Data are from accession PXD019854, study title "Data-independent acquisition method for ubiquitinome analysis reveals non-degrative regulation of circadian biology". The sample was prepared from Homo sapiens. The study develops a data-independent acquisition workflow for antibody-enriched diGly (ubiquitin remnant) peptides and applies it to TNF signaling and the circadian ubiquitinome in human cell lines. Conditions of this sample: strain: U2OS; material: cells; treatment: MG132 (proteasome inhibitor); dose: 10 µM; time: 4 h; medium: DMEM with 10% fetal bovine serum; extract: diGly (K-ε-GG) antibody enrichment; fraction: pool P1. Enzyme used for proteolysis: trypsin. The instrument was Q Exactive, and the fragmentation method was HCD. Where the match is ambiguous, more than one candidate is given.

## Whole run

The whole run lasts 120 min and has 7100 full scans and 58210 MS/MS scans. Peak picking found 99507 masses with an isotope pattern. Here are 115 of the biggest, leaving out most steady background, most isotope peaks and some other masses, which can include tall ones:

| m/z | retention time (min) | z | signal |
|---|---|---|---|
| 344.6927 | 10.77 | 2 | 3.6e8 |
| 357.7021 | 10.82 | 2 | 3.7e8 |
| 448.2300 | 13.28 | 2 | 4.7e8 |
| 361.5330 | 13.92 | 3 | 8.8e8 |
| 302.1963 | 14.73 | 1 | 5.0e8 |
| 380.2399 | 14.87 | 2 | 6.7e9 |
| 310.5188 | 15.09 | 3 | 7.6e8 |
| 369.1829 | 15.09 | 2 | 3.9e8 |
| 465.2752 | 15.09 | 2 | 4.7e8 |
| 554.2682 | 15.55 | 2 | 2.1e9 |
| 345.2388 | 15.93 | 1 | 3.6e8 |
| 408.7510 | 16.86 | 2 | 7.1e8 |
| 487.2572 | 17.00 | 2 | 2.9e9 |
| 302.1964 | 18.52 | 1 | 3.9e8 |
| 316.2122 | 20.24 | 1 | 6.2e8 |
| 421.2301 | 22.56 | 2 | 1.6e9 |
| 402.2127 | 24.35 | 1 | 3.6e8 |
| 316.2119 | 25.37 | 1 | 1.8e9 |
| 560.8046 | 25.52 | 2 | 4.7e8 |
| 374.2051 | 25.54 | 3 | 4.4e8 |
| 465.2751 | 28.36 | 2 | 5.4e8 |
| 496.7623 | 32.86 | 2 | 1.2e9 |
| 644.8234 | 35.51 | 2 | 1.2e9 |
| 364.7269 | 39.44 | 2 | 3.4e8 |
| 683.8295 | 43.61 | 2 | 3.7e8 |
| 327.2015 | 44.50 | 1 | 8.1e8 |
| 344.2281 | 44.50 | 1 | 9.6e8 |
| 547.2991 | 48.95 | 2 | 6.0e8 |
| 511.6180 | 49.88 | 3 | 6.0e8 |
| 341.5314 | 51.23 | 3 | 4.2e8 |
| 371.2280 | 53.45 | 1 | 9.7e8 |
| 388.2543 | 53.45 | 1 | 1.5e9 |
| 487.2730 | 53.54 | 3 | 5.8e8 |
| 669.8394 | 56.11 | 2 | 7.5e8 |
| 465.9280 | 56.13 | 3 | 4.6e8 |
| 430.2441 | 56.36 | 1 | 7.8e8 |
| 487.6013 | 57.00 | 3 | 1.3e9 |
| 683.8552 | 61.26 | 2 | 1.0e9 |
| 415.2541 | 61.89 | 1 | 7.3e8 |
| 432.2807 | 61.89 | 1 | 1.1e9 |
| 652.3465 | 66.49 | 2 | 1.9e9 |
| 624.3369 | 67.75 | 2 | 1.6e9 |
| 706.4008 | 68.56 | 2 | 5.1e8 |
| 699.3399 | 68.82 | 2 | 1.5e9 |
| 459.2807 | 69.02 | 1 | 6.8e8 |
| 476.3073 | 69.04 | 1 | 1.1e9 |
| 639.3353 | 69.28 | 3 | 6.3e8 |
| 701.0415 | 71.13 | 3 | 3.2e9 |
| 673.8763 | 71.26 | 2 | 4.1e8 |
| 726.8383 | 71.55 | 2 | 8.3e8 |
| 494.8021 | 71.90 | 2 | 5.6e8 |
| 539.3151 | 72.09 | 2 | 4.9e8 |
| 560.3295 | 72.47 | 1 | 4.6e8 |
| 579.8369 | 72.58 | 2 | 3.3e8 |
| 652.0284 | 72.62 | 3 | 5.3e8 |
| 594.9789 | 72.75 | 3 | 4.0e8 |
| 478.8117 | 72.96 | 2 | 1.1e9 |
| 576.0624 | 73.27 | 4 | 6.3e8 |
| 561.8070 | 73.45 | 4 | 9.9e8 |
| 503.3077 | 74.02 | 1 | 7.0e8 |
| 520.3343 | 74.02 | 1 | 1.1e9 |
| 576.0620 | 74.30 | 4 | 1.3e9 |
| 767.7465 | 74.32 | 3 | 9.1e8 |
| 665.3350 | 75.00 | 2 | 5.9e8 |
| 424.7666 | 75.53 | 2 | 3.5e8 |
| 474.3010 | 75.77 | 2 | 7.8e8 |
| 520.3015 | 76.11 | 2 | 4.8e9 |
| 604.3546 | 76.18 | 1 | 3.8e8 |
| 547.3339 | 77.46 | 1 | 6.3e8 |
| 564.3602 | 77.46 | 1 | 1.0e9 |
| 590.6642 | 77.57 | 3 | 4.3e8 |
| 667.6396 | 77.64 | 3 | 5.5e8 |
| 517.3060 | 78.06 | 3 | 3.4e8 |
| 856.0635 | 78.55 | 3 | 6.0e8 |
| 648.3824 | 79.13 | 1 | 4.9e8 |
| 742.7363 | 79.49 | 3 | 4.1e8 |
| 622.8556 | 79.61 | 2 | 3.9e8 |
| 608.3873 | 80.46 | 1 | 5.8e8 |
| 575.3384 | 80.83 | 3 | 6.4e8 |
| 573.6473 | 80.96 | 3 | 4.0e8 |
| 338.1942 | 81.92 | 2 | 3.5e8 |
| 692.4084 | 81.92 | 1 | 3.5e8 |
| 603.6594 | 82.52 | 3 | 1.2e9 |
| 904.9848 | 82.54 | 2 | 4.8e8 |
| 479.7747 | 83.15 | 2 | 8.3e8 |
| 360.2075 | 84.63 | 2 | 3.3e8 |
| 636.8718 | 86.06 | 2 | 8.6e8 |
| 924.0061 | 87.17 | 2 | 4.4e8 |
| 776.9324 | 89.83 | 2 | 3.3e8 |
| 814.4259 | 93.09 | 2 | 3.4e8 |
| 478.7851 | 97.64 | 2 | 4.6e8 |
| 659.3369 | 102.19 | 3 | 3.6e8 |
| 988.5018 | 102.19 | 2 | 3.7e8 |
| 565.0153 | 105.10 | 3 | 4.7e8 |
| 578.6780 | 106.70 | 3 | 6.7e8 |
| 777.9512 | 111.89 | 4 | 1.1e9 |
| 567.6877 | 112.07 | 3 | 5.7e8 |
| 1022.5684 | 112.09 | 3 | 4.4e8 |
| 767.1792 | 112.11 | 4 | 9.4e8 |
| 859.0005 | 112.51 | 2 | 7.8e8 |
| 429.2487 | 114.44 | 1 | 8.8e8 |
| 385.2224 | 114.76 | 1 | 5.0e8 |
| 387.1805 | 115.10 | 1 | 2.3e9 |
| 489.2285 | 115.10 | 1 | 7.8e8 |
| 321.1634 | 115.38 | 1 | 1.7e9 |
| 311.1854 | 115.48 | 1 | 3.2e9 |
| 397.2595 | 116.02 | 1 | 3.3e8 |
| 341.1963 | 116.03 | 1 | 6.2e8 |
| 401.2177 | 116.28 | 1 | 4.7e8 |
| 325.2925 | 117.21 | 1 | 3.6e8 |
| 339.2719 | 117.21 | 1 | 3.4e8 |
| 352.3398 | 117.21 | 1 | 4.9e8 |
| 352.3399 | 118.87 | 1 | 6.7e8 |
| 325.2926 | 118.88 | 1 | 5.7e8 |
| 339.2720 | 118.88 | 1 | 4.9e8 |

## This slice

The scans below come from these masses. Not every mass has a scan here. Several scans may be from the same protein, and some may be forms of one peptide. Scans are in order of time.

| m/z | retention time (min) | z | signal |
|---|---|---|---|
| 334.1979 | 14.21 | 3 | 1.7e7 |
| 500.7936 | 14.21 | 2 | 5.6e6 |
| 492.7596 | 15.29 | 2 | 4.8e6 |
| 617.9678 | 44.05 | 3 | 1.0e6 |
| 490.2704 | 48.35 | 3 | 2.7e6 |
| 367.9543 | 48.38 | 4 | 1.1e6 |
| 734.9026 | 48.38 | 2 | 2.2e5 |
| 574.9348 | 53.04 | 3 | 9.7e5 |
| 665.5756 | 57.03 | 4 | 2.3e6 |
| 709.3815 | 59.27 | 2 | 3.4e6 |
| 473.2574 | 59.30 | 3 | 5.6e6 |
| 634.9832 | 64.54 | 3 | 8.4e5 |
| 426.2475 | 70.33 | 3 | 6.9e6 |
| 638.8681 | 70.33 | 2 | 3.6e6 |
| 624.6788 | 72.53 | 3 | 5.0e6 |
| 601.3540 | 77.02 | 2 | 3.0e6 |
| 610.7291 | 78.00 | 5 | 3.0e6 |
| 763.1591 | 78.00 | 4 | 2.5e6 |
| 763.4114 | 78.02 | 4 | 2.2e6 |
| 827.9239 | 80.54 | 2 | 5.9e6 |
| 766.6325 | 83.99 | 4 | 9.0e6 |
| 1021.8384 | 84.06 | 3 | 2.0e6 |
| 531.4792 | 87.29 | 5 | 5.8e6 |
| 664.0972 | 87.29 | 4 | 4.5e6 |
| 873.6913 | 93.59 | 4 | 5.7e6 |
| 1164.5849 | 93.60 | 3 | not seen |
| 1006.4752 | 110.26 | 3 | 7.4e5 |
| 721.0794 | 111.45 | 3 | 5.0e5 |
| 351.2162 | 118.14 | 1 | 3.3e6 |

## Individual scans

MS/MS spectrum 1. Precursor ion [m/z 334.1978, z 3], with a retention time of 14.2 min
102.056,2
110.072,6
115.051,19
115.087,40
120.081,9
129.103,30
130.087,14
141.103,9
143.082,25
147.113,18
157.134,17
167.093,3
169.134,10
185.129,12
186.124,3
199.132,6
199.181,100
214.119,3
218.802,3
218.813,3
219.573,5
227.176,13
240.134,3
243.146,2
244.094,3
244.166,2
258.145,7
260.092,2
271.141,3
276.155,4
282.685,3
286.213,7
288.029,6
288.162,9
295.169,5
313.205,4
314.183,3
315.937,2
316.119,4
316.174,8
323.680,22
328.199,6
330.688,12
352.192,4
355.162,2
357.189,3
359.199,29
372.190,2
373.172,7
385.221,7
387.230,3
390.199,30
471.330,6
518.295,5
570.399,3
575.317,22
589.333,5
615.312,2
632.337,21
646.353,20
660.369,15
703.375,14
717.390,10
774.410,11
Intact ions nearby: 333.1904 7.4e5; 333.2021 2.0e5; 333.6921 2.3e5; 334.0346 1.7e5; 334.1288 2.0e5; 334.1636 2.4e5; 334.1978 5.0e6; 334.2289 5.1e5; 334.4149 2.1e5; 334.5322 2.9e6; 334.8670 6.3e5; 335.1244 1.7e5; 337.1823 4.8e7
Top hit: LIAAK(gg)NEK
Reliability: almost certain
Fragment ions:
ion	m/z
imm(E)	102.06
y1-H2O	129.10
y1-NH3	130.09
y1	147.11
a2	199.18
b2	227.18
y2-H2O	258.15
y2	276.16
y5++	352.19
y3-H2O	372.19
y3-NH3	373.17
int. AAK(gg)	385.22
y3	390.20
y4-NH3	615.31
y4	632.34
y5	703.38
y6	774.41

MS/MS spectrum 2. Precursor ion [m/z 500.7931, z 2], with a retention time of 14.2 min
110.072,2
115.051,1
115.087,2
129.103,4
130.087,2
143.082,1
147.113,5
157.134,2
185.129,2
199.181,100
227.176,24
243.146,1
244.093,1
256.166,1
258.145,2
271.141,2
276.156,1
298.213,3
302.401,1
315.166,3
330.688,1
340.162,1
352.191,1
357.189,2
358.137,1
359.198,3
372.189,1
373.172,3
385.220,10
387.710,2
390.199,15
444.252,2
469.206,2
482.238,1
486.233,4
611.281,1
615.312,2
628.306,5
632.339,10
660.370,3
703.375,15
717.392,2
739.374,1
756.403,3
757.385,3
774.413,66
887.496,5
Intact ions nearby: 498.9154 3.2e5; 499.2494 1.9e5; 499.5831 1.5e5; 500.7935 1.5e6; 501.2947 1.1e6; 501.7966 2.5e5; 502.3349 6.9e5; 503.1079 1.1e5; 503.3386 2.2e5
Same neutral mass as scan 1, at another charge and at about the same time. Shared peaks include scan 1's b2, y1, y2, y3, y4, y5, y5++ and y6.
Top hit: LIAAK(gg)NEK
Reliability: almost certain
Fragment ions:
ion	m/z
int. AA-CO	115.09
y1-H2O	129.10
y1-NH3	130.09
int. AA	143.08
y1	147.11
int. IA-CO	157.13
int. IA	185.13
a2	199.18
b2	227.18
int. NE	244.09
int. IAA	256.17
y2-H2O	258.15
y2	276.16
b3	298.21
y5++	352.19
int. K(gg)N	357.19
y3-H2O	372.19
y3-NH3	373.17
int. AAK(gg)	385.22
y6++	387.71
y3	390.20
y7++	444.25
int. K(gg)NE	486.23
y4-NH3	615.31
y4	632.34
y5	703.38
y6-H2O	756.40
y6-NH3	757.39
y6	774.41
y7	887.50

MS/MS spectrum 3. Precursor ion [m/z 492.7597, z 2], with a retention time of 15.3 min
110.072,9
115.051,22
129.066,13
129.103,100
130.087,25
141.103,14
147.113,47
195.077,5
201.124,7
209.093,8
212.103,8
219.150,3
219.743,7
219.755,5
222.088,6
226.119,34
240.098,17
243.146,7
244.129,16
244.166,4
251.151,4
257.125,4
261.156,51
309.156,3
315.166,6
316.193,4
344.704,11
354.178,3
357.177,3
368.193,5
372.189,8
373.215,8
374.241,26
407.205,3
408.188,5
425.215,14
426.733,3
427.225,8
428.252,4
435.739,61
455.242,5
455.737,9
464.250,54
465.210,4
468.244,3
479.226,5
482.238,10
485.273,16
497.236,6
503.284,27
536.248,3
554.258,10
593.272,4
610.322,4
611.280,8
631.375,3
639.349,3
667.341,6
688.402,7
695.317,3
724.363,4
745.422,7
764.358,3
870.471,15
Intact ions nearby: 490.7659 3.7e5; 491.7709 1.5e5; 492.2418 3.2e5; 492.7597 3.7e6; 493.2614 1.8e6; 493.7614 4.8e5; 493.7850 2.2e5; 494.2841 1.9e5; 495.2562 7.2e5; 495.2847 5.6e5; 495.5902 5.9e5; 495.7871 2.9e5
Top hit: (pyro)-QQK(gg)ELNK
Reliability: almost certain
Fragment ions:
ion	m/z
y1-H2O	129.10
y1-NH3	130.09
y1	147.11
a2	212.10
b2-H2O	222.09
b2	240.10
y2-H2O	243.15
y2-NH3	244.13
y2	261.16
int. ELN	357.18
y5++	373.22
y3	374.24
b3-NH3	465.21
b3	482.24
y4-H2O	485.27
y4	503.28
b4-H2O	593.27
b4	611.28
b5	724.36
y5	745.42

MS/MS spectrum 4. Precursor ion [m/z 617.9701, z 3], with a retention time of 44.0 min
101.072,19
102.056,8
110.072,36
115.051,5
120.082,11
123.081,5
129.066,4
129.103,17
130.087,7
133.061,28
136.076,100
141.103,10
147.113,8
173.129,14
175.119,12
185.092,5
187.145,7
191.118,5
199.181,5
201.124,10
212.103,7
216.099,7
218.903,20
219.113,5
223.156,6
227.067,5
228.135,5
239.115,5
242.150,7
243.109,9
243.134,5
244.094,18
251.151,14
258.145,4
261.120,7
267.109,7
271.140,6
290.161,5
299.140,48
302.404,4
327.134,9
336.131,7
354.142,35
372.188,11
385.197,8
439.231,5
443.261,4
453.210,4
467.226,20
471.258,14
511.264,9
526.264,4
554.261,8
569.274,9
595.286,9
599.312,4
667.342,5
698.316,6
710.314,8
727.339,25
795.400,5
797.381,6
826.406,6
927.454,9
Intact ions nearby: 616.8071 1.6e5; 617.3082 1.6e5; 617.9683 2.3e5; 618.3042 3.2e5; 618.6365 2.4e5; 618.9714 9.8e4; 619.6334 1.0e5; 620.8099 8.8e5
Top hit: YYK(gg)EVQTVSEHIQN
Reliability: almost certain
Fragment ions:
ion	m/z
imm(Q)	101.07
imm(E)	102.06
imm(H)	110.07
y1-H2O	115.05
y1	133.06
imm(Y)	136.08
int. TV-CO	173.13
int. TV	201.12
int. HI-CO	223.16
int. VQ	228.14
int. EH-CO	239.12
int. IQ	242.15
y2-H2O	243.11
y2-NH3	244.09
int. HI	251.15
y2	261.12
int. EH	267.11
a2	299.14
b2	327.13
int. SEH-H2O	336.13
int. SEH	354.14
int. K(gg)E	372.19
int. VSEH	453.21
int. SEHI	467.23
int. K(gg)EV	471.26
y4	511.26
b3	569.27
int. K(gg)EVQ	599.31
b4	698.32
y6-NH3	710.31
y6	727.34
b5	797.38
y7	826.41
y8	927.45

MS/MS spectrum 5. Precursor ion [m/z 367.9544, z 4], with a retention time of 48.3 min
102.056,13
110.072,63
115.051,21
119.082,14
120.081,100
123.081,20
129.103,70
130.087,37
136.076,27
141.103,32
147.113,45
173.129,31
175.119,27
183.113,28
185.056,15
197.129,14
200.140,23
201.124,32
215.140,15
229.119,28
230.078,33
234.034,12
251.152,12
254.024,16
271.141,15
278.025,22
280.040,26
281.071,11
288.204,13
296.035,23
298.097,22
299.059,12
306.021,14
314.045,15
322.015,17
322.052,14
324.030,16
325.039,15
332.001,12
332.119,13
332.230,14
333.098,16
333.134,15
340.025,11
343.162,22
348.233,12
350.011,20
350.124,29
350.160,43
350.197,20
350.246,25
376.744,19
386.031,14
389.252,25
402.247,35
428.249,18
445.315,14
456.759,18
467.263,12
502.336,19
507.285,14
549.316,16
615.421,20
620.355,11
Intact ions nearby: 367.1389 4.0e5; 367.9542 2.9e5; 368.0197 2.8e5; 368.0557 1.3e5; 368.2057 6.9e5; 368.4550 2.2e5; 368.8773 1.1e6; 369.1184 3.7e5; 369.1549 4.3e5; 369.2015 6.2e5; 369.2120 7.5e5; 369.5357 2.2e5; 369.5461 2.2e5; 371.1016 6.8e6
Top hit: LDNLTC(cam)HLLK(gg)K
Reliability: almost certain
Fragment ions:
ion	m/z
imm(H)	110.07
y1-H2O	129.10
y1-NH3	130.09
y1	147.11
a2	201.12
b2	229.12
b3	343.16
y5++	376.74
y2	389.25
y6++	456.76
y3	502.34
y7++	507.29
y4	615.42

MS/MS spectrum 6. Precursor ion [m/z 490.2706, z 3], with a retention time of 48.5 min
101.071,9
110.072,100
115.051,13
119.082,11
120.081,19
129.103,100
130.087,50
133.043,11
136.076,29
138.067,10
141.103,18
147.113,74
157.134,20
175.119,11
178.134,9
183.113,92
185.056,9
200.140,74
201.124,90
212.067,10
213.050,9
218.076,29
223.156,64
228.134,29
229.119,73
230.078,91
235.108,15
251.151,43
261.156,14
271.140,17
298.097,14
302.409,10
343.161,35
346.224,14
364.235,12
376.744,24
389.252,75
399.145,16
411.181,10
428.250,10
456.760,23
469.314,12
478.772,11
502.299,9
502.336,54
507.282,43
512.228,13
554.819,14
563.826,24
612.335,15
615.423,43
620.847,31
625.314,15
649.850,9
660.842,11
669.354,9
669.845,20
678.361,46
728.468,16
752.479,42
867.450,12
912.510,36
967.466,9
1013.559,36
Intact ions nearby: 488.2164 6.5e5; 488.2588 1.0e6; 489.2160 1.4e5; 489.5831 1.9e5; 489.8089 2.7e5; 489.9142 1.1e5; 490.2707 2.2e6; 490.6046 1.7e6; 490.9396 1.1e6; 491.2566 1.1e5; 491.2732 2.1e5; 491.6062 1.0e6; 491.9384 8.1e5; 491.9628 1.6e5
Same neutral mass as scan 5, at another charge and at about the same time. The peaks in common include that scan's b3, y1, y2, y3, y4, y5++, y6++ and y7++.
Top hit: LDNLTC(cam)HLLK(gg)K
Reliability: almost certain
Fragment ions:
ion	m/z
imm(H)	110.07
y1-H2O	129.10
y1-NH3	130.09
imm(C(cam))	133.04
y1	147.11
int. NL-CO	200.14
a2	201.12
int. HL-CO	223.16
int. NL	228.13
b2	229.12
int. DN	230.08
int. HL	251.15
int. C(cam)H	298.10
b3	343.16
int. HLL	364.24
y5++	376.74
y2	389.25
int. TC(cam)H	399.15
int. C(cam)HL	411.18
y6++	456.76
int. LLK(gg)	469.31
y3	502.34
y7++	507.28
int. LTC(cam)H	512.23
y8-H2O++	554.82
y8++	563.83
y9-NH3++	612.34
y4	615.42
y9++	620.85
y10-H2O++	669.35
y10-NH3++	669.85
y10++	678.36
y5	752.48
y6	912.51
b8	967.47
y7	1013.56

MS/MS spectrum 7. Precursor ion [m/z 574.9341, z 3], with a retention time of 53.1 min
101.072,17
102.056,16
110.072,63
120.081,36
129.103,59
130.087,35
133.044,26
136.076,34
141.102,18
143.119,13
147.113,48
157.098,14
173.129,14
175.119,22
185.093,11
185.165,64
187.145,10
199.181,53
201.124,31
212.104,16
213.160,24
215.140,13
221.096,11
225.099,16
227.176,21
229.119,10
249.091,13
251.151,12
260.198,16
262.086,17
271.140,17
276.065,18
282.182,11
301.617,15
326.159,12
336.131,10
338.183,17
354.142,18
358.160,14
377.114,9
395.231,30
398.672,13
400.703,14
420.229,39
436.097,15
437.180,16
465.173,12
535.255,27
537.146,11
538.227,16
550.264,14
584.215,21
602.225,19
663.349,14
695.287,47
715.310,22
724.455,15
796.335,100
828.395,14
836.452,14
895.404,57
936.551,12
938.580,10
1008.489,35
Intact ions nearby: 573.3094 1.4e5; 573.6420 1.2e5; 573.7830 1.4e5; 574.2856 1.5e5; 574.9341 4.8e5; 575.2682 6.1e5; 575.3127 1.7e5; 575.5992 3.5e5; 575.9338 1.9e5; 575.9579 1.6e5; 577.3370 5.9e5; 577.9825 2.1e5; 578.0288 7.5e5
Top hit: M(ox)TESHLLVTC(cam)DC(cam)LK
Reliability: almost certain
Fragment ions:
ion	m/z
imm(E)	102.06
imm(H)	110.07
y1-H2O	129.10
y1-NH3	130.09
imm(C(cam))	133.04
y1	147.11
int. VT-CO	173.13
b2-CH4SO	185.09
int. LV-CO	185.17
int. LL-CO	199.18
int. VT	201.12
int. LV	213.16
a2	221.10
int. SH	225.10
int. LL	227.18
b2	249.09
int. HL	251.15
y2	260.20
int. TC(cam)	262.09
int. C(cam)D	276.07
b5++	301.62
int. ESH-H2O	336.13
int. SHL	338.18
int. ESH	354.14
b6++	358.16
int. TC(cam)D	377.11
y6++	398.67
y3	420.23
int. C(cam)DC(cam)	436.10
y4	535.26
int. TC(cam)DC(cam)	537.15
b5-CH4SO	538.23
b5-H2O	584.22
b5	602.23
y5	695.29
b6	715.31
y6	796.34
b7	828.40
y7	895.40
y8	1008.49

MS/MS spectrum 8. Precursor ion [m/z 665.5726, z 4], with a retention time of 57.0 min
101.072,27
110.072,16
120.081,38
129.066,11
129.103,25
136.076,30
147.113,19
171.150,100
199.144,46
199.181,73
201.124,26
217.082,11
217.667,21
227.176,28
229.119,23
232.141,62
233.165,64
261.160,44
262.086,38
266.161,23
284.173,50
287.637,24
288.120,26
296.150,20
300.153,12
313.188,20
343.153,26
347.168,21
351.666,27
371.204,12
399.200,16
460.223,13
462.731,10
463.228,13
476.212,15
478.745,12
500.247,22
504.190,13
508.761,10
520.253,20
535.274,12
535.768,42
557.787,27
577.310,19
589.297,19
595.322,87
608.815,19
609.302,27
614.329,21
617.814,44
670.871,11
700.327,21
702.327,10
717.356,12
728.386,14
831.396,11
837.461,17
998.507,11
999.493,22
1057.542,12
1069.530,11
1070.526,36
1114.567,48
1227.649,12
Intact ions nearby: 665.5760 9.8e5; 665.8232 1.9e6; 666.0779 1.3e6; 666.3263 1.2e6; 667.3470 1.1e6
Top hit: VVNM(ox)NQQSDTADLLGGYK(gg)PVDHK
Reliability: highly likely
Fragment ions:
ion	m/z
imm(Q)	101.07
imm(H)	110.07
y1-H2O	129.10
imm(Y)	136.08
y1	147.11
a2	171.15
b2	199.14
y2-H2O	266.16
y2	284.17
int. DTA	288.12
b3	313.19
y3	399.20
b4	460.22
int. GYK(gg)	463.23
int. NM(ox)NQ	504.19
int. GGYK(gg)	520.25
y9++	557.79
y5-H2O	577.31
y5	595.32
y10++	614.33
y11++	670.87
b6	702.33
y12++	728.39
y6	837.46
y8	1057.54
y9	1114.57
y10	1227.65

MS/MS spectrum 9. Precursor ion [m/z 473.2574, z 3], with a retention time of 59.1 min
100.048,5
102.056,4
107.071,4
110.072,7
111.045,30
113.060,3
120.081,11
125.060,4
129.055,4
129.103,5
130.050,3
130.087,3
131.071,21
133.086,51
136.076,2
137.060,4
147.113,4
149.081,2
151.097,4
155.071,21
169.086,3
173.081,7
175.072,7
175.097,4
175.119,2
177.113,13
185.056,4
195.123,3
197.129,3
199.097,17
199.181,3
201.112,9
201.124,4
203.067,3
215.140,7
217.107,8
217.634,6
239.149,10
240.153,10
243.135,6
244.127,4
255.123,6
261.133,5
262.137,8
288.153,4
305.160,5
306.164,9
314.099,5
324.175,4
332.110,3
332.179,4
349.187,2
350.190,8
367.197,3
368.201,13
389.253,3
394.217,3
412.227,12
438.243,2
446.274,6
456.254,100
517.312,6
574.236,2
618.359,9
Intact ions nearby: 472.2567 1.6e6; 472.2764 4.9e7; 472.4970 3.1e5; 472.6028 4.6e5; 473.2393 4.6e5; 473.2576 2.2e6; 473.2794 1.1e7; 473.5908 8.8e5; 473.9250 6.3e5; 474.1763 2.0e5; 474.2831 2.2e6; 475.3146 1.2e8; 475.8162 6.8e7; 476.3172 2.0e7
Top hit: DSEIELLTAGK(gg)K
Reliability: highly likely
Fragment ions:
ion	m/z
imm(E)	102.06
y1-H2O	129.10
y1-NH3	130.09
y1	147.11
a2	175.07
b2-H2O	185.06
b2	203.07
b3-H2O	314.10
b3	332.11
y2	389.25
y3	446.27
y4	517.31
b5	574.24
y5	618.36

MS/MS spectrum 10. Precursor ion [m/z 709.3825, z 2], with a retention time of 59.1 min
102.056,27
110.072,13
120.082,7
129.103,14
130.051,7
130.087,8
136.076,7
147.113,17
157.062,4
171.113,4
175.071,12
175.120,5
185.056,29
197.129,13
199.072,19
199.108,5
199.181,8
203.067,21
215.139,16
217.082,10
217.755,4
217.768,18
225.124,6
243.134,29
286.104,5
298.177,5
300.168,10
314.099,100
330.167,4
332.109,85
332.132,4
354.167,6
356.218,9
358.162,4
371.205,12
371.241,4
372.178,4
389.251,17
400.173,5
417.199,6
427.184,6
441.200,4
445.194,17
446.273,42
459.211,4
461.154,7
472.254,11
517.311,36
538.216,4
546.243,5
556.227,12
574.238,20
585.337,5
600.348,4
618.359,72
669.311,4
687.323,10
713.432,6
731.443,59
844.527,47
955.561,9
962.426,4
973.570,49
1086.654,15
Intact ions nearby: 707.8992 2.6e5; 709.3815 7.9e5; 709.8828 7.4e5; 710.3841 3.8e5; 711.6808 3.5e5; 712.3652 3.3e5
Same neutral mass as scan 9, in a different charge state and at about the same time. The peaks in common include that scan's b2, b3, b5, y1, y2, y3, y4 and y5.
Top hit: DSEIELLTAGK(gg)K
Reliability: almost certain
Fragment ions:
ion	m/z
imm(E)	102.06
y1-H2O	129.10
y1-NH3	130.09
y1	147.11
a2	175.07
b2-H2O	185.06
int. LT-H2O	197.13
int. SE-H2O	199.07
b2	203.07
int. LT	215.14
int. SE	217.08
int. EI-H2O	225.12
int. EI	243.13
int. GK(gg)	300.17
b3-H2O	314.10
int. SEI	330.17
b3	332.11
int. EIE-H2O	354.17
int. IEL	356.22
int. AGK(gg)	371.21
y2-H2O	371.24
int. EIE	372.18
y2	389.25
a4	417.20
b4-H2O	427.18
b4	445.19
y3	446.27
int. SEIE	459.21
int. TAGK(gg)	472.25
y4	517.31
a5	546.24
b5-H2O	556.23
b5	574.24
y5-H2O	600.35
y5	618.36
b6-H2O	669.31
b6	687.32
y6-H2O	713.43
y6	731.44
y7	844.53
y8-H2O	955.56
y8	973.57
y9	1086.65

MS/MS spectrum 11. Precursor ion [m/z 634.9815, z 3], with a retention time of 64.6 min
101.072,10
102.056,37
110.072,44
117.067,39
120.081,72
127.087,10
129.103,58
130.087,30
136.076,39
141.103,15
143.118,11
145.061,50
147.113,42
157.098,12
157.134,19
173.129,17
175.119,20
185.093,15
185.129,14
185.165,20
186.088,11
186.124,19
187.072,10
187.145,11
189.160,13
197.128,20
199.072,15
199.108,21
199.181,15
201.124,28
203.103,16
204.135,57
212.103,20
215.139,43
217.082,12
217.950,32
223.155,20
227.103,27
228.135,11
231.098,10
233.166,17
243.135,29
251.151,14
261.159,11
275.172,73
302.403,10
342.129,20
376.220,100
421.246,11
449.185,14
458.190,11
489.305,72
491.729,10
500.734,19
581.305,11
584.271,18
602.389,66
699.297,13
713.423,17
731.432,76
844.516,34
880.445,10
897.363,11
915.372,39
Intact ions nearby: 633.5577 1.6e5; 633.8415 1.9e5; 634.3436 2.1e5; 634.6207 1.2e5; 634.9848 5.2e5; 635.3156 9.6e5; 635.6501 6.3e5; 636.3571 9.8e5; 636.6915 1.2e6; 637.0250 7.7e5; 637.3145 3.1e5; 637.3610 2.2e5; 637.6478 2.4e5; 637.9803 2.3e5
Top hit: GSPEDK(gg)DSEIELLTAGK
Reliability: almost certain
Fragment ions:
ion	m/z
imm(E)	102.06
a2	117.07
y1-H2O	129.10
y1-NH3	130.09
b2	145.06
y1	147.11
y2-H2O	186.12
y2	204.14
y3	275.17
int. PED	342.13
y4	376.22
y5	489.31
int. PEDK(gg)	584.27
y6	602.39
int. PEDK(gg)D	699.30
y7-H2O	713.42
y7	731.43
y8	844.52

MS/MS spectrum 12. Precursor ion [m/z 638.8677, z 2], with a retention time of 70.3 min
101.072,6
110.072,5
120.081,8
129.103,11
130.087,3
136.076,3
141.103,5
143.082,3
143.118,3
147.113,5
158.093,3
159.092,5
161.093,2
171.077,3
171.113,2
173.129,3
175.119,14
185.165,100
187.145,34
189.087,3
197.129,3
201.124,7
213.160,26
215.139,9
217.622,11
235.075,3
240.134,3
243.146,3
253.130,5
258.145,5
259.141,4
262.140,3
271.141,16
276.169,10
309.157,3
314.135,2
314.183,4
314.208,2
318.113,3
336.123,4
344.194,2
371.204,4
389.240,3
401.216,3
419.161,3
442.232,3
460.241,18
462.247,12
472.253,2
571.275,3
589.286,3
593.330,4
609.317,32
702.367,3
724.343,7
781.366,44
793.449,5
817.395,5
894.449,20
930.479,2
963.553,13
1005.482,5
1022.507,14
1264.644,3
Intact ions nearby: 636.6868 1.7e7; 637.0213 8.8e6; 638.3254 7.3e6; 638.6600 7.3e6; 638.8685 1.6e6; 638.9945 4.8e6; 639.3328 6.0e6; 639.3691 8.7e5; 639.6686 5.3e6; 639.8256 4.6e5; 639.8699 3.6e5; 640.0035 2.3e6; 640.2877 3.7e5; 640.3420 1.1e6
Top hit: AK(gg)GLSLGFLEK
Reliability: highly likely
Fragment ions:
ion	m/z
imm(F)	120.08
y1-H2O	129.10
y1-NH3	130.09
y1	147.11
y2-H2O	258.15
b2	314.18
b3	371.20
y3	389.24
y5	593.33
y7	793.45
y9	963.55

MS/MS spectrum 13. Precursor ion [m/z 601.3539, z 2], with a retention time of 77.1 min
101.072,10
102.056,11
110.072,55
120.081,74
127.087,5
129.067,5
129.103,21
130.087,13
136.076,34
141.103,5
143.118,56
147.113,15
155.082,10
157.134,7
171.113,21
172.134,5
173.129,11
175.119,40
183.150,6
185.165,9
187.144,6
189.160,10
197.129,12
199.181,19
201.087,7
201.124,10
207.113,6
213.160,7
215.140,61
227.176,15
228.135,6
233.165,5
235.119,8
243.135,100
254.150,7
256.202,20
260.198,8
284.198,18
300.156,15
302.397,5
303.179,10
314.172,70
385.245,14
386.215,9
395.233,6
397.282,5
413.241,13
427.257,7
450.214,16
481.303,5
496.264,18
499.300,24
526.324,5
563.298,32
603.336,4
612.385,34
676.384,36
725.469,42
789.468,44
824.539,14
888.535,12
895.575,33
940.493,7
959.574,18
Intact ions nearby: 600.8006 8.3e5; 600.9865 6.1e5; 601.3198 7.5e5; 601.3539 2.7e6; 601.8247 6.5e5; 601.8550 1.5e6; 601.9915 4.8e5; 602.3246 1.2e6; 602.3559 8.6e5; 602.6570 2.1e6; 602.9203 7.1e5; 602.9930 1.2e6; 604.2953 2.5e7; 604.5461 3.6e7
Top hit: LEAVLLLM(ox)QR
Reliability: almost certain
Fragment ions:
ion	m/z
imm(Q)	101.07
imm(E)	102.06
y1	175.12
a2	215.14
b2	243.14
int. AVL	284.20
int. EAV	300.16
y2	303.18
b3	314.17
a4	385.25
y3-CH4SO	386.22
y6++	395.23
int. AVLL	397.28
b4	413.24
y3	450.21
y4-CH4SO	499.30
b5	526.32
y4	563.30
y5-CH4SO	612.39
y5	676.38
y6-CH4SO	725.47
y6	789.47
y7-CH4SO	824.54
y7	888.54
y8-CH4SO	895.58
y8	959.57

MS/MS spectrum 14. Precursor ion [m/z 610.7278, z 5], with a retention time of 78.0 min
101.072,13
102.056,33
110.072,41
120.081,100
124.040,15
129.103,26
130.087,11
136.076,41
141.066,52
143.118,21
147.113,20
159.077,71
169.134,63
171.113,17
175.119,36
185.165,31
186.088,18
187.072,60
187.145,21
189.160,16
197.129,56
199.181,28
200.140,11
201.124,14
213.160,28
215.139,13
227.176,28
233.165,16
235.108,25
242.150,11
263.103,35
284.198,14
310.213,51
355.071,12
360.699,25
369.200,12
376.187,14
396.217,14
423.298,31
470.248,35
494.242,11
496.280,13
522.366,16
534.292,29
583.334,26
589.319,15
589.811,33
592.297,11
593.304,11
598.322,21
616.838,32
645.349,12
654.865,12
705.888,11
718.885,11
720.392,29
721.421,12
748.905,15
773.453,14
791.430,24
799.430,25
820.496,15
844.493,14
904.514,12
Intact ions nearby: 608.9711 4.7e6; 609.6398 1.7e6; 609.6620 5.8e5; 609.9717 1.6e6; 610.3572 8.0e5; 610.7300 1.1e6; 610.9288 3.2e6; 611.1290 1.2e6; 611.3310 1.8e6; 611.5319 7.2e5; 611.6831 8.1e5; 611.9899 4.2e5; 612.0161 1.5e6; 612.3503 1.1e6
Top hit: GEPVLLVGETGTGK(gg)TSTIQYLAHITGHR
Reliability: almost certain
Fragment ions:
ion	m/z
imm(Q)	101.07
imm(E)	102.06
imm(H)	110.07
imm(Y)	136.08
a2	159.08
y1	175.12
b2	187.07
int. PVL	310.21
y6++	360.70
y3	369.20
y7++	396.22
int. PVLL	423.30
y4	470.25
b5	496.28
int. PVLLV	522.37
y9++	534.29
y5	583.33
y10-H2O++	589.32
y10-NH3++	589.81
y10++	598.32
y11++	654.87
y6	720.39
y13++	748.91
y7	791.43
y14++	799.43
y8	904.51

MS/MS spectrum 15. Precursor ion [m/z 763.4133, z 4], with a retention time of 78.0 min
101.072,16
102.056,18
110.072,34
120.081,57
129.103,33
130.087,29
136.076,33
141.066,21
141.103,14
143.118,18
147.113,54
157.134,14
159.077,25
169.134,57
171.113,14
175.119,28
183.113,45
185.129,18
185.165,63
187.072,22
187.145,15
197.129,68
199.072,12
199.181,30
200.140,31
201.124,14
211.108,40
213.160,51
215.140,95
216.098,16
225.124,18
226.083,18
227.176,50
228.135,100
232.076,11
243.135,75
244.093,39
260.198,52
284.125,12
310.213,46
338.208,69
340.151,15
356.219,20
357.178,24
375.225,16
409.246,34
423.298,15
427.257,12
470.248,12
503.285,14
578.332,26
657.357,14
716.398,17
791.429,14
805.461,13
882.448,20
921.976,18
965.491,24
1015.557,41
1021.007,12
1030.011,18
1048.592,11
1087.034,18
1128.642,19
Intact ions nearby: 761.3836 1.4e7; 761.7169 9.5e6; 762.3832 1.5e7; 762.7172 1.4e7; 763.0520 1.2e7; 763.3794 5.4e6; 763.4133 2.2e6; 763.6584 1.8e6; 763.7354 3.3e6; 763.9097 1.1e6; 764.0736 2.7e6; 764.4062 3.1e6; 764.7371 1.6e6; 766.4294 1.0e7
Top hit: GEPVLLVGETGTGK(gg)TSTIQYLAHITGHR at M+1
Reliability: about even
Fragment ions:
ion	m/z
imm(Q)	101.07
imm(E)	102.06
imm(H)	110.07
imm(Y)	136.08
a2	159.08
y1	175.12
b2	187.07
b3	284.13
y4	470.25
y7	791.43

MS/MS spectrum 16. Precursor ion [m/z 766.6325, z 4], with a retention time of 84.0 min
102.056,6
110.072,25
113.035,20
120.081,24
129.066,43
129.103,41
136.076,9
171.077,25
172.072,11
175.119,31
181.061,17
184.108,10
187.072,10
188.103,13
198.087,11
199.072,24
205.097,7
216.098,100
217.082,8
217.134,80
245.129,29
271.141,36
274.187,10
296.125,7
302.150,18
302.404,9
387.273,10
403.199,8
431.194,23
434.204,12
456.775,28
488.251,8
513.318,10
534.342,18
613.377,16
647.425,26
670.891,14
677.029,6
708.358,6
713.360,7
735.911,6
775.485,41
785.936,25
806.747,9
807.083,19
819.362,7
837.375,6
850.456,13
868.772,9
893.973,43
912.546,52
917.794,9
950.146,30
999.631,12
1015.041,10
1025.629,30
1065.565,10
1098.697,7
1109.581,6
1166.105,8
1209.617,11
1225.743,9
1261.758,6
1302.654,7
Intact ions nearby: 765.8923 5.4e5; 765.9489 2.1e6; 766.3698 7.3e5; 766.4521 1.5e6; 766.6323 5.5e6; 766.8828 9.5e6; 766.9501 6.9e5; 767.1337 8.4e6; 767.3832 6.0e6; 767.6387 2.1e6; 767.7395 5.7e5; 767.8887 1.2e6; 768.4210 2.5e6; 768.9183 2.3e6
Top hit: TNPFGESGGSTK(gg)SETEDSILHQLFIVR
Reliability: almost certain
Fragment ions:
ion	m/z
imm(E)	102.06
imm(H)	110.07
imm(F)	120.08
y1	175.12
int. GE	187.07
a2	188.10
b2-H2O	198.09
b2-NH3	199.07
int. FG	205.10
b2	216.10
int. ES	217.08
int. PF-CO	217.13
int. PF	245.13
y2	274.19
b3-NH3	296.13
int. PFG	302.15
y3	387.27
int. PFGE	431.19
y7++	456.78
int. GSTK(gg)	488.25
y8++	513.32
y4	534.34
y10++	613.38
y5	647.43
y11++	670.89
y16+++	677.03
y6	775.49
y13++	785.94
y21+++	806.75
y21+++ iso1	807.08
y14++	850.46
y23+++	868.77
y15++	893.97
y7	912.55
y24+++	917.79
y25+++	950.15
y16++	1015.04
y8	1025.63
y17++	1065.57
y20++	1166.11
y21++	1209.62
y10	1225.74
y23++	1302.65

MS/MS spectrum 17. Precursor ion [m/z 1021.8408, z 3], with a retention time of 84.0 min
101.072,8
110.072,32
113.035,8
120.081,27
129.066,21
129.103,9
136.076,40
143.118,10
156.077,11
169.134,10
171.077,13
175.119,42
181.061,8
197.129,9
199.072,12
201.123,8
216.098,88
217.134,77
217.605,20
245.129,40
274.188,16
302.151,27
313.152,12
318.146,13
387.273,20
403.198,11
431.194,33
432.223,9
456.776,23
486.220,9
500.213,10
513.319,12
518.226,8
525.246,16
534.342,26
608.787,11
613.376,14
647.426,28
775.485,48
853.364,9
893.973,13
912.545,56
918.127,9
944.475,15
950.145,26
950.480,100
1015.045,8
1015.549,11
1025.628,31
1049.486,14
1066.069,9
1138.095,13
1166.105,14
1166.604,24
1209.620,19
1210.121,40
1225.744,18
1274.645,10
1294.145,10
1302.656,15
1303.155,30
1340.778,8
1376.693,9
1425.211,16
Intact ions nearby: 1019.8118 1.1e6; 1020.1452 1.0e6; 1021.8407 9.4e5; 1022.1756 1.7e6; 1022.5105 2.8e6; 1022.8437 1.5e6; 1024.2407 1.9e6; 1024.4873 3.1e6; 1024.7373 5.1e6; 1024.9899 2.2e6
Same neutral mass as scan 16, in a different charge state and at about the same time. Shared peaks include that scan's y10, y10++, y15++, y16++, y20++, y21++, y23++ and y25+++.
Top hit: TNPFGESGGSTK(gg)SETEDSILHQLFIVR
Reliability: almost certain
Fragment ions:
ion	m/z
imm(Q)	101.07
imm(H)	110.07
imm(F)	120.08
y1	175.12
b2-NH3	199.07
int. SI	201.12
b2	216.10
int. PF-CO	217.13
int. PF	245.13
y2	274.19
int. PFG	302.15
b3	313.15
y3	387.27
int. PFGE	431.19
y7++	456.78
b5-NH3	500.21
y8++	513.32
int. PFGES	518.23
y4	534.34
y10++	613.38
y5	647.43
y6	775.49
b16-H2O++	853.36
y15++	893.97
y7	912.55
y25+++	950.15
y16++	1015.05
y16++ iso1	1015.55
y8	1025.63
y20++	1166.11
y20++ iso1	1166.60
y21++	1209.62
y21++ iso1	1210.12
y10	1225.74
y23-NH3++	1294.15
y23++	1302.66
y23++ iso1	1303.16
y11	1340.78

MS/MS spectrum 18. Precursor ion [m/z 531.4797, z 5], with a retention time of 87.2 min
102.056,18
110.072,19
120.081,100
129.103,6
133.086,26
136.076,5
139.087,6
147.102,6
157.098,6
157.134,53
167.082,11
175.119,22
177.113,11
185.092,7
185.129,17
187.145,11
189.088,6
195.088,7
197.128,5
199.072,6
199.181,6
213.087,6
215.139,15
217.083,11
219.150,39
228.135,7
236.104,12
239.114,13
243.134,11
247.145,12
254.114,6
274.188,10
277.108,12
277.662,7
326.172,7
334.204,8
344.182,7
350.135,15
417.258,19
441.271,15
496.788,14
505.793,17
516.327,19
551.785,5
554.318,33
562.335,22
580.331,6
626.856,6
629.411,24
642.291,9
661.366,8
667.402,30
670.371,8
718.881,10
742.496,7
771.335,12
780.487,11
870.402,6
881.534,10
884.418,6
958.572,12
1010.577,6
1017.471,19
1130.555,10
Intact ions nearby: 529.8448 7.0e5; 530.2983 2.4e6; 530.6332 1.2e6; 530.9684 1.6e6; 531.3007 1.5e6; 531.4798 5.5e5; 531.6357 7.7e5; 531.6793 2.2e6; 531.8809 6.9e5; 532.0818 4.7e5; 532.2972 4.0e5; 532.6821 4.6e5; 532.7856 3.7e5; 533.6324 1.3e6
Top hit: FVELHFDELPSSELETILHK(gg)R
Reliability: almost certain
Fragment ions:
ion	m/z
imm(E)	102.06
imm(H)	110.07
imm(F)	120.08
int. PS-CO	157.10
int. PS-H2O	167.08
y1	175.12
int. PS	185.09
int. TI-CO	187.15
int. SE-CO	189.09
int. TI-H2O	197.13
int. SE-H2O	199.07
int. TI	215.14
int. SE	217.08
a2	219.15
int. EL	243.13
b2	247.15
y3++	277.66
int. LET-H2O	326.17
y4++	334.20
int. LET	344.18
y2	417.26
y6++	441.27
y7-H2O++	496.79
y7++	505.79
y3	554.32
y8++	562.34
y9++	626.86
y10-H2O++	661.37
y4	667.40
y10++	670.37
y5	780.49
y6	881.53
y7	1010.58
b8	1017.47
b9	1130.56

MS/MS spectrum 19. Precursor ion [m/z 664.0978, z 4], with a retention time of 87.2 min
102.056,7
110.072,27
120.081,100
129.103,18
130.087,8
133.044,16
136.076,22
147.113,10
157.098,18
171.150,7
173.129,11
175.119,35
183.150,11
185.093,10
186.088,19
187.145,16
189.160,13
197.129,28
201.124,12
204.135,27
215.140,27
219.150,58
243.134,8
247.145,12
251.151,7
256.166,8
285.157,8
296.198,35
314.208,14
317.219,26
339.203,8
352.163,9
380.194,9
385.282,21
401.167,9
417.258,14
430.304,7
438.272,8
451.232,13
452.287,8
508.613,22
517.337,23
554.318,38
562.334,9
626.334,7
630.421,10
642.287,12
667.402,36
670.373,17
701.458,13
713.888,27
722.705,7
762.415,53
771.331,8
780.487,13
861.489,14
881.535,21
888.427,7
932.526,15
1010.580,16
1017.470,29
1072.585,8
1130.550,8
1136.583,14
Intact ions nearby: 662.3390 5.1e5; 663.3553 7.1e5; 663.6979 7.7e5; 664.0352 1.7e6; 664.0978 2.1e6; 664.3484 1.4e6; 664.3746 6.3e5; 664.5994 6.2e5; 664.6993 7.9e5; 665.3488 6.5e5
Same neutral mass as scan 18, at another charge and at about the same time. Recurring here: that scan's y2, y3, y4, y5, y6, y7, y8++ and y10++.
Top hit: FVELHFDELPSSELETILHK(gg)R
Reliability: almost certain
Fragment ions:
ion	m/z
imm(E)	102.06
imm(H)	110.07
imm(F)	120.08
int. PS-CO	157.10
y1	175.12
int. PS	185.09
a2	219.15
int. EL	243.13
b2	247.15
int. LH	251.15
int. ELH	380.19
int. PSSE	401.17
y2	417.26
y12+++	508.61
y3	554.32
y8++	562.33
b5	626.33
y4	667.40
y10++	670.37
y11++	713.89
y12++	762.42
y5	780.49
y6	881.54
b7	888.43
y7	1010.58
b8	1017.47
b9	1130.55
Further peaks fit a co-eluting peptide: ITVVGVGQVGM(ox)AC(cam)AISILGK (3+, m/z 663.70): y1 147.11, y2 204.14, b2 215.14, b3 314.21, y3 317.22, y4 430.30, y5 517.34, y6 630.42, y7 701.46, y8 861.49, y9 932.53, y11 1136.58

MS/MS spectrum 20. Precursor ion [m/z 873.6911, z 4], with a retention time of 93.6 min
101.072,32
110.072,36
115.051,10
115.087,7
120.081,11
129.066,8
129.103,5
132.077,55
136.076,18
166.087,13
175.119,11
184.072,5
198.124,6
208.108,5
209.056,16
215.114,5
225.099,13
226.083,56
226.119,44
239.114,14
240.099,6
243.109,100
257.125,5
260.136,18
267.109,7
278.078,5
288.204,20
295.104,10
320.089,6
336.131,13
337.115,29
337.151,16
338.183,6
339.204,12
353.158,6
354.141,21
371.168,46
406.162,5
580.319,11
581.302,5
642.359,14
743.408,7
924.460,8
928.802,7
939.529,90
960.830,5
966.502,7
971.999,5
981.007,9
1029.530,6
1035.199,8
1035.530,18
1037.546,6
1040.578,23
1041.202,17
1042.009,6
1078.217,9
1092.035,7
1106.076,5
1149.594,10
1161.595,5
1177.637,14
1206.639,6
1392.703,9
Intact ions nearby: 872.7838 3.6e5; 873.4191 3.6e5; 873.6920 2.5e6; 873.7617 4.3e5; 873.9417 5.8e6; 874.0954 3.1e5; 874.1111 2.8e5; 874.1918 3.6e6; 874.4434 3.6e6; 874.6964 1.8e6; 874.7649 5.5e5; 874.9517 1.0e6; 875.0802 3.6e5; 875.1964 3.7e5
Top hit: NQQPQINEEISHLISFC(cam)LYHTPVTPQELR
Reliability: almost certain
Fragment ions:
ion	m/z
imm(Q)	101.07
imm(H)	110.07
imm(F)	120.08
imm(Y)	136.08
y1	175.12
int. QP-CO	198.12
a2	215.11
b2-H2O	225.10
b2-NH3	226.08
int. QP	226.12
int. HT	239.11
b2	243.11
int. QQ	257.13
y2	288.20
int. ISH	338.18
int. PQI	339.20
b3-H2O	353.16
b3-NH3	354.14
b3	371.17
y10-H2O++	580.32
y5	642.36
y6	743.41
y15++	924.46
y8	939.53
y16-H2O++	972.00
y16++	981.01
y17++	1037.55
y9	1040.58
y26+++	1041.20
y18++	1106.08
y19++	1149.59
y10	1177.64

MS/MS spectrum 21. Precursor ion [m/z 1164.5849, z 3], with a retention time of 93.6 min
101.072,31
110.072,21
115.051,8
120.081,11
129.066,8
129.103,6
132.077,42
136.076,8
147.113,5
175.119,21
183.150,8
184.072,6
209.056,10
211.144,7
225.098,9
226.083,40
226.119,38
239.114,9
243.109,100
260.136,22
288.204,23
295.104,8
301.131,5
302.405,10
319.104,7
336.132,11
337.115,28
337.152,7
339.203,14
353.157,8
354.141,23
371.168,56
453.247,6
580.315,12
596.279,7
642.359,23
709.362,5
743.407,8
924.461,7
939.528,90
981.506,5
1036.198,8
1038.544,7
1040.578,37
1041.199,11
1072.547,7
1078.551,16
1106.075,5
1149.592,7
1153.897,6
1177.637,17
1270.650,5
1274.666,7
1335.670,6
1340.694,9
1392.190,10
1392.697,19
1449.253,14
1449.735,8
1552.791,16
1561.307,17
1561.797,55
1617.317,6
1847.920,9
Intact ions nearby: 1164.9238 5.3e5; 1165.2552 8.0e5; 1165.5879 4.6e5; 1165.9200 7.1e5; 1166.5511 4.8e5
The same neutral mass as scan 20, at another charge and at about the same time. The peaks in common include scan 20's y6, y8, y9, y10, y15++, y18++, y19++ and y26+++.
Top hit: NQQPQINEEISHLISFC(cam)LYHTPVTPQELR
Reliability: almost certain
Fragment ions:
ion	m/z
imm(Q)	101.07
imm(H)	110.07
imm(F)	120.08
imm(Y)	136.08
y1	175.12
b2-H2O	225.10
b2-NH3	226.08
int. QP	226.12
int. HT	239.11
b2	243.11
y2	288.20
int. YH	301.13
int. PQI	339.20
b3-H2O	353.16
b3-NH3	354.14
b3	371.17
int. PQIN	453.25
y10-H2O++	580.32
b5	596.28
y5	642.36
b6	709.36
y6	743.41
y15++	924.46
y8	939.53
y9	1040.58
y26+++	1041.20
y18++	1106.08
y19++	1149.59
y10	1177.64
y21++	1270.65
y11	1340.69
y23++	1392.19
y23++ iso1	1392.70
y26-NH3++	1552.79
y26++	1561.31
y26++ iso1	1561.80
y15	1847.92

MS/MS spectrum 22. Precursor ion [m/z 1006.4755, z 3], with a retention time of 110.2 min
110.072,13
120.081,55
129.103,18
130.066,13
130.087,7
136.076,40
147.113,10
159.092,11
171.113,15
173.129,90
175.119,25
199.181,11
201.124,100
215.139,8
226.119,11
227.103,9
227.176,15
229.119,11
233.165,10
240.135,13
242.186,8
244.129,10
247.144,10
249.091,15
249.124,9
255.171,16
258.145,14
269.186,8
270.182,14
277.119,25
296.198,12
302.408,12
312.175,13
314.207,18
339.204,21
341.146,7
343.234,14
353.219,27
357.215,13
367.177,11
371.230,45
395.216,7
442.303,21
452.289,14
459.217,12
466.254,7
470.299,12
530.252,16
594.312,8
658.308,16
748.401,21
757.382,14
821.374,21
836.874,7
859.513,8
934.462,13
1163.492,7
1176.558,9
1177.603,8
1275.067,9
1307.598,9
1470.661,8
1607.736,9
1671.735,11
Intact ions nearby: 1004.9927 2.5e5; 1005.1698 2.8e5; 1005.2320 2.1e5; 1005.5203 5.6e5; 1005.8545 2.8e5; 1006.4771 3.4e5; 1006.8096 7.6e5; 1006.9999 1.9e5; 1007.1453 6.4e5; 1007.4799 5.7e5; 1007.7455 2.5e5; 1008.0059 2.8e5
Top hit: SLLGVFEEDATAISNYMNQLYQAM(ox)HR
Reliability: almost certain
Fragment ions:
ion	m/z
imm(H)	110.07
imm(F)	120.08
imm(Y)	136.08
int. LG	171.11
a2	173.13
y1	175.12
int. LL-CO	199.18
b2	201.12
int. ATA-H2O	226.12
int. LL	227.18
int. ATA	244.13
int. VF	247.14
int. FE-CO	249.12
int. LGV	270.18
int. FE	277.12
b3-H2O	296.20
y2	312.18
b3	314.21
a4	343.23
b4-H2O	353.22
int. ATAI	357.22
b4	371.23
y3-CH4SO	395.22
a5	442.30
b5-H2O	452.29
y3	459.22
y4-CH4SO	466.25
b5	470.30
y4	530.25
y5-CH4SO	594.31
y5	658.31
y6	821.37
y7	934.46
y9	1176.56
y10	1307.60
y11	1470.66
y13-CH4SO	1607.74
y13	1671.74

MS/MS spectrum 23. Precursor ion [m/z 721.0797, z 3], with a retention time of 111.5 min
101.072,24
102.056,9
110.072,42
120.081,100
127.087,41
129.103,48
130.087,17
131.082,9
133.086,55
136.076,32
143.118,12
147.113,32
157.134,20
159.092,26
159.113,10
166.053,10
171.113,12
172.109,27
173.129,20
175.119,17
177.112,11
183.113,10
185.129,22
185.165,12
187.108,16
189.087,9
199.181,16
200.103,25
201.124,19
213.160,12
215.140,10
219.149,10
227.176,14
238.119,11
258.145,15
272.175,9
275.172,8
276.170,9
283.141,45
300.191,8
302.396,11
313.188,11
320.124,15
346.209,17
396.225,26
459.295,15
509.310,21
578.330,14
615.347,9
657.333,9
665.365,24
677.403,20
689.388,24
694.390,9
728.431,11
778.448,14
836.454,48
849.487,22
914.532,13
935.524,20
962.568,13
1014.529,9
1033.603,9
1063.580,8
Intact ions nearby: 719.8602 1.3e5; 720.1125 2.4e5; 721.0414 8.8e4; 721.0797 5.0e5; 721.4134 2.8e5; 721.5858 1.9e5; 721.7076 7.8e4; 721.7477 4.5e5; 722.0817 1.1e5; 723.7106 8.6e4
Top hit: STAK(gg)LLSVLAQVFTELAQK
Reliability: almost certain
Fragment ions:
ion	m/z
imm(Q)	101.07
imm(E)	102.06
imm(F)	120.08
y1-H2O	129.10
y1-NH3	130.09
y1	147.11
b2	189.09
y2-NH3	258.15
y2	275.17
int. LSV	300.19
int. LAQ	313.19
y3	346.21
y4	459.30
b5	615.35
y6	689.39
b6	728.43
b14-H2O++	778.45
y7	836.45
b8	914.53
y8	935.52
y9	1063.58

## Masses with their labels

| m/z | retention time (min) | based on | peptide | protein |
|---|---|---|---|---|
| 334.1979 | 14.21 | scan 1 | LIAAK(gg)NEK | MDN1 |
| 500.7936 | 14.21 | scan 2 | LIAAK(gg)NEK | MDN1 |
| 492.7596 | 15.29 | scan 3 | (pyro)-QQK(gg)ELNK | APPL1 (or a close relative) |
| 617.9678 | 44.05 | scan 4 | YYK(gg)EVQTVSEHIQN | MDN1 |
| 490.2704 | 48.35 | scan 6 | LDNLTC(cam)HLLK(gg)K | MDN1 |
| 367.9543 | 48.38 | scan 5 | LDNLTC(cam)HLLK(gg)K | MDN1 |
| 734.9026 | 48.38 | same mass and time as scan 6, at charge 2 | LDNLTC(cam)HLLK(gg)K | MDN1 |
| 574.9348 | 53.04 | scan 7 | M(ox)TESHLLVTC(cam)DC(cam)LK | APPL1 |
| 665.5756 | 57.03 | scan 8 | VVNM(ox)NQQSDTADLLGGYK(gg)PVDHK | MDN1 |
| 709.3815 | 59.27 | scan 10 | DSEIELLTAGK(gg)K | MDN1 |
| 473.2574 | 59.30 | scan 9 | DSEIELLTAGK(gg)K | MDN1 |
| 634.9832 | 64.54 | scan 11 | GSPEDK(gg)DSEIELLTAGK | MDN1 |
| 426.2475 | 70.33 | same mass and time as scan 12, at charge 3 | AK(gg)GLSLGFLEK | MDN1 |
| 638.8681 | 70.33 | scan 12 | AK(gg)GLSLGFLEK | MDN1 |
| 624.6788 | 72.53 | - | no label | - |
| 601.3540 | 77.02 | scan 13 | LEAVLLLM(ox)QR | MDN1 |
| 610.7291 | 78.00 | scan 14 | GEPVLLVGETGTGK(gg)TSTIQYLAHITGHR | MDN1 |
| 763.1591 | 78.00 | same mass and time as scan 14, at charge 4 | GEPVLLVGETGTGK(gg)TSTIQYLAHITGHR | MDN1 |
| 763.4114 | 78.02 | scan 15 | GEPVLLVGETGTGK(gg)TSTIQYLAHITGHR at M+1 (only a guess) | MDN1, if the peptide is right |
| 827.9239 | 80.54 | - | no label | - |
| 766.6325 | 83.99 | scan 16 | TNPFGESGGSTK(gg)SETEDSILHQLFIVR | APPL1 |
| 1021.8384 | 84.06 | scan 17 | TNPFGESGGSTK(gg)SETEDSILHQLFIVR | APPL1 |
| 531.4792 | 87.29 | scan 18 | FVELHFDELPSSELETILHK(gg)R | MDN1 |
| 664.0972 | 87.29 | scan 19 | FVELHFDELPSSELETILHK(gg)R | MDN1 |
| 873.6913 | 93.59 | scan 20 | NQQPQINEEISHLISFC(cam)LYHTPVTPQELR | MDN1 |
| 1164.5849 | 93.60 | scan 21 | NQQPQINEEISHLISFC(cam)LYHTPVTPQELR | MDN1 |
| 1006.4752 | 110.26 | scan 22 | SLLGVFEEDATAISNYMNQLYQAM(ox)HR | APPL1 |
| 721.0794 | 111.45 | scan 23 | STAK(gg)LLSVLAQVFTELAQK | MDN1 |
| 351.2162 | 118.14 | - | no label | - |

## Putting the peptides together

- Scans 1, 2, 4, 5, 6, 8, 9, 10, 11, 12, 13, 14, 18, 19, 20, 21 and 23: 12 peptides of Midasin (MDN1, Q9NU22). These scans cover residues 15-22, 670-697, 700-722, 1215-1235, 1497-1514, 2174-2183, 2770-2783, 2895-2905, 2961-2989, 3303-3313 and 4634-4652 of its 5596 residues. Scan 15 may belong here too.
- Scans 3, 7, 16, 17 and 22: 4 peptides of DCC-interacting protein 13-alpha (APPL1, Q9UKG1). These scans cover residues 21-46, 479-505, 540-553 and 649-655 of its 709 residues. 1 of the peptides could also come from a close relative.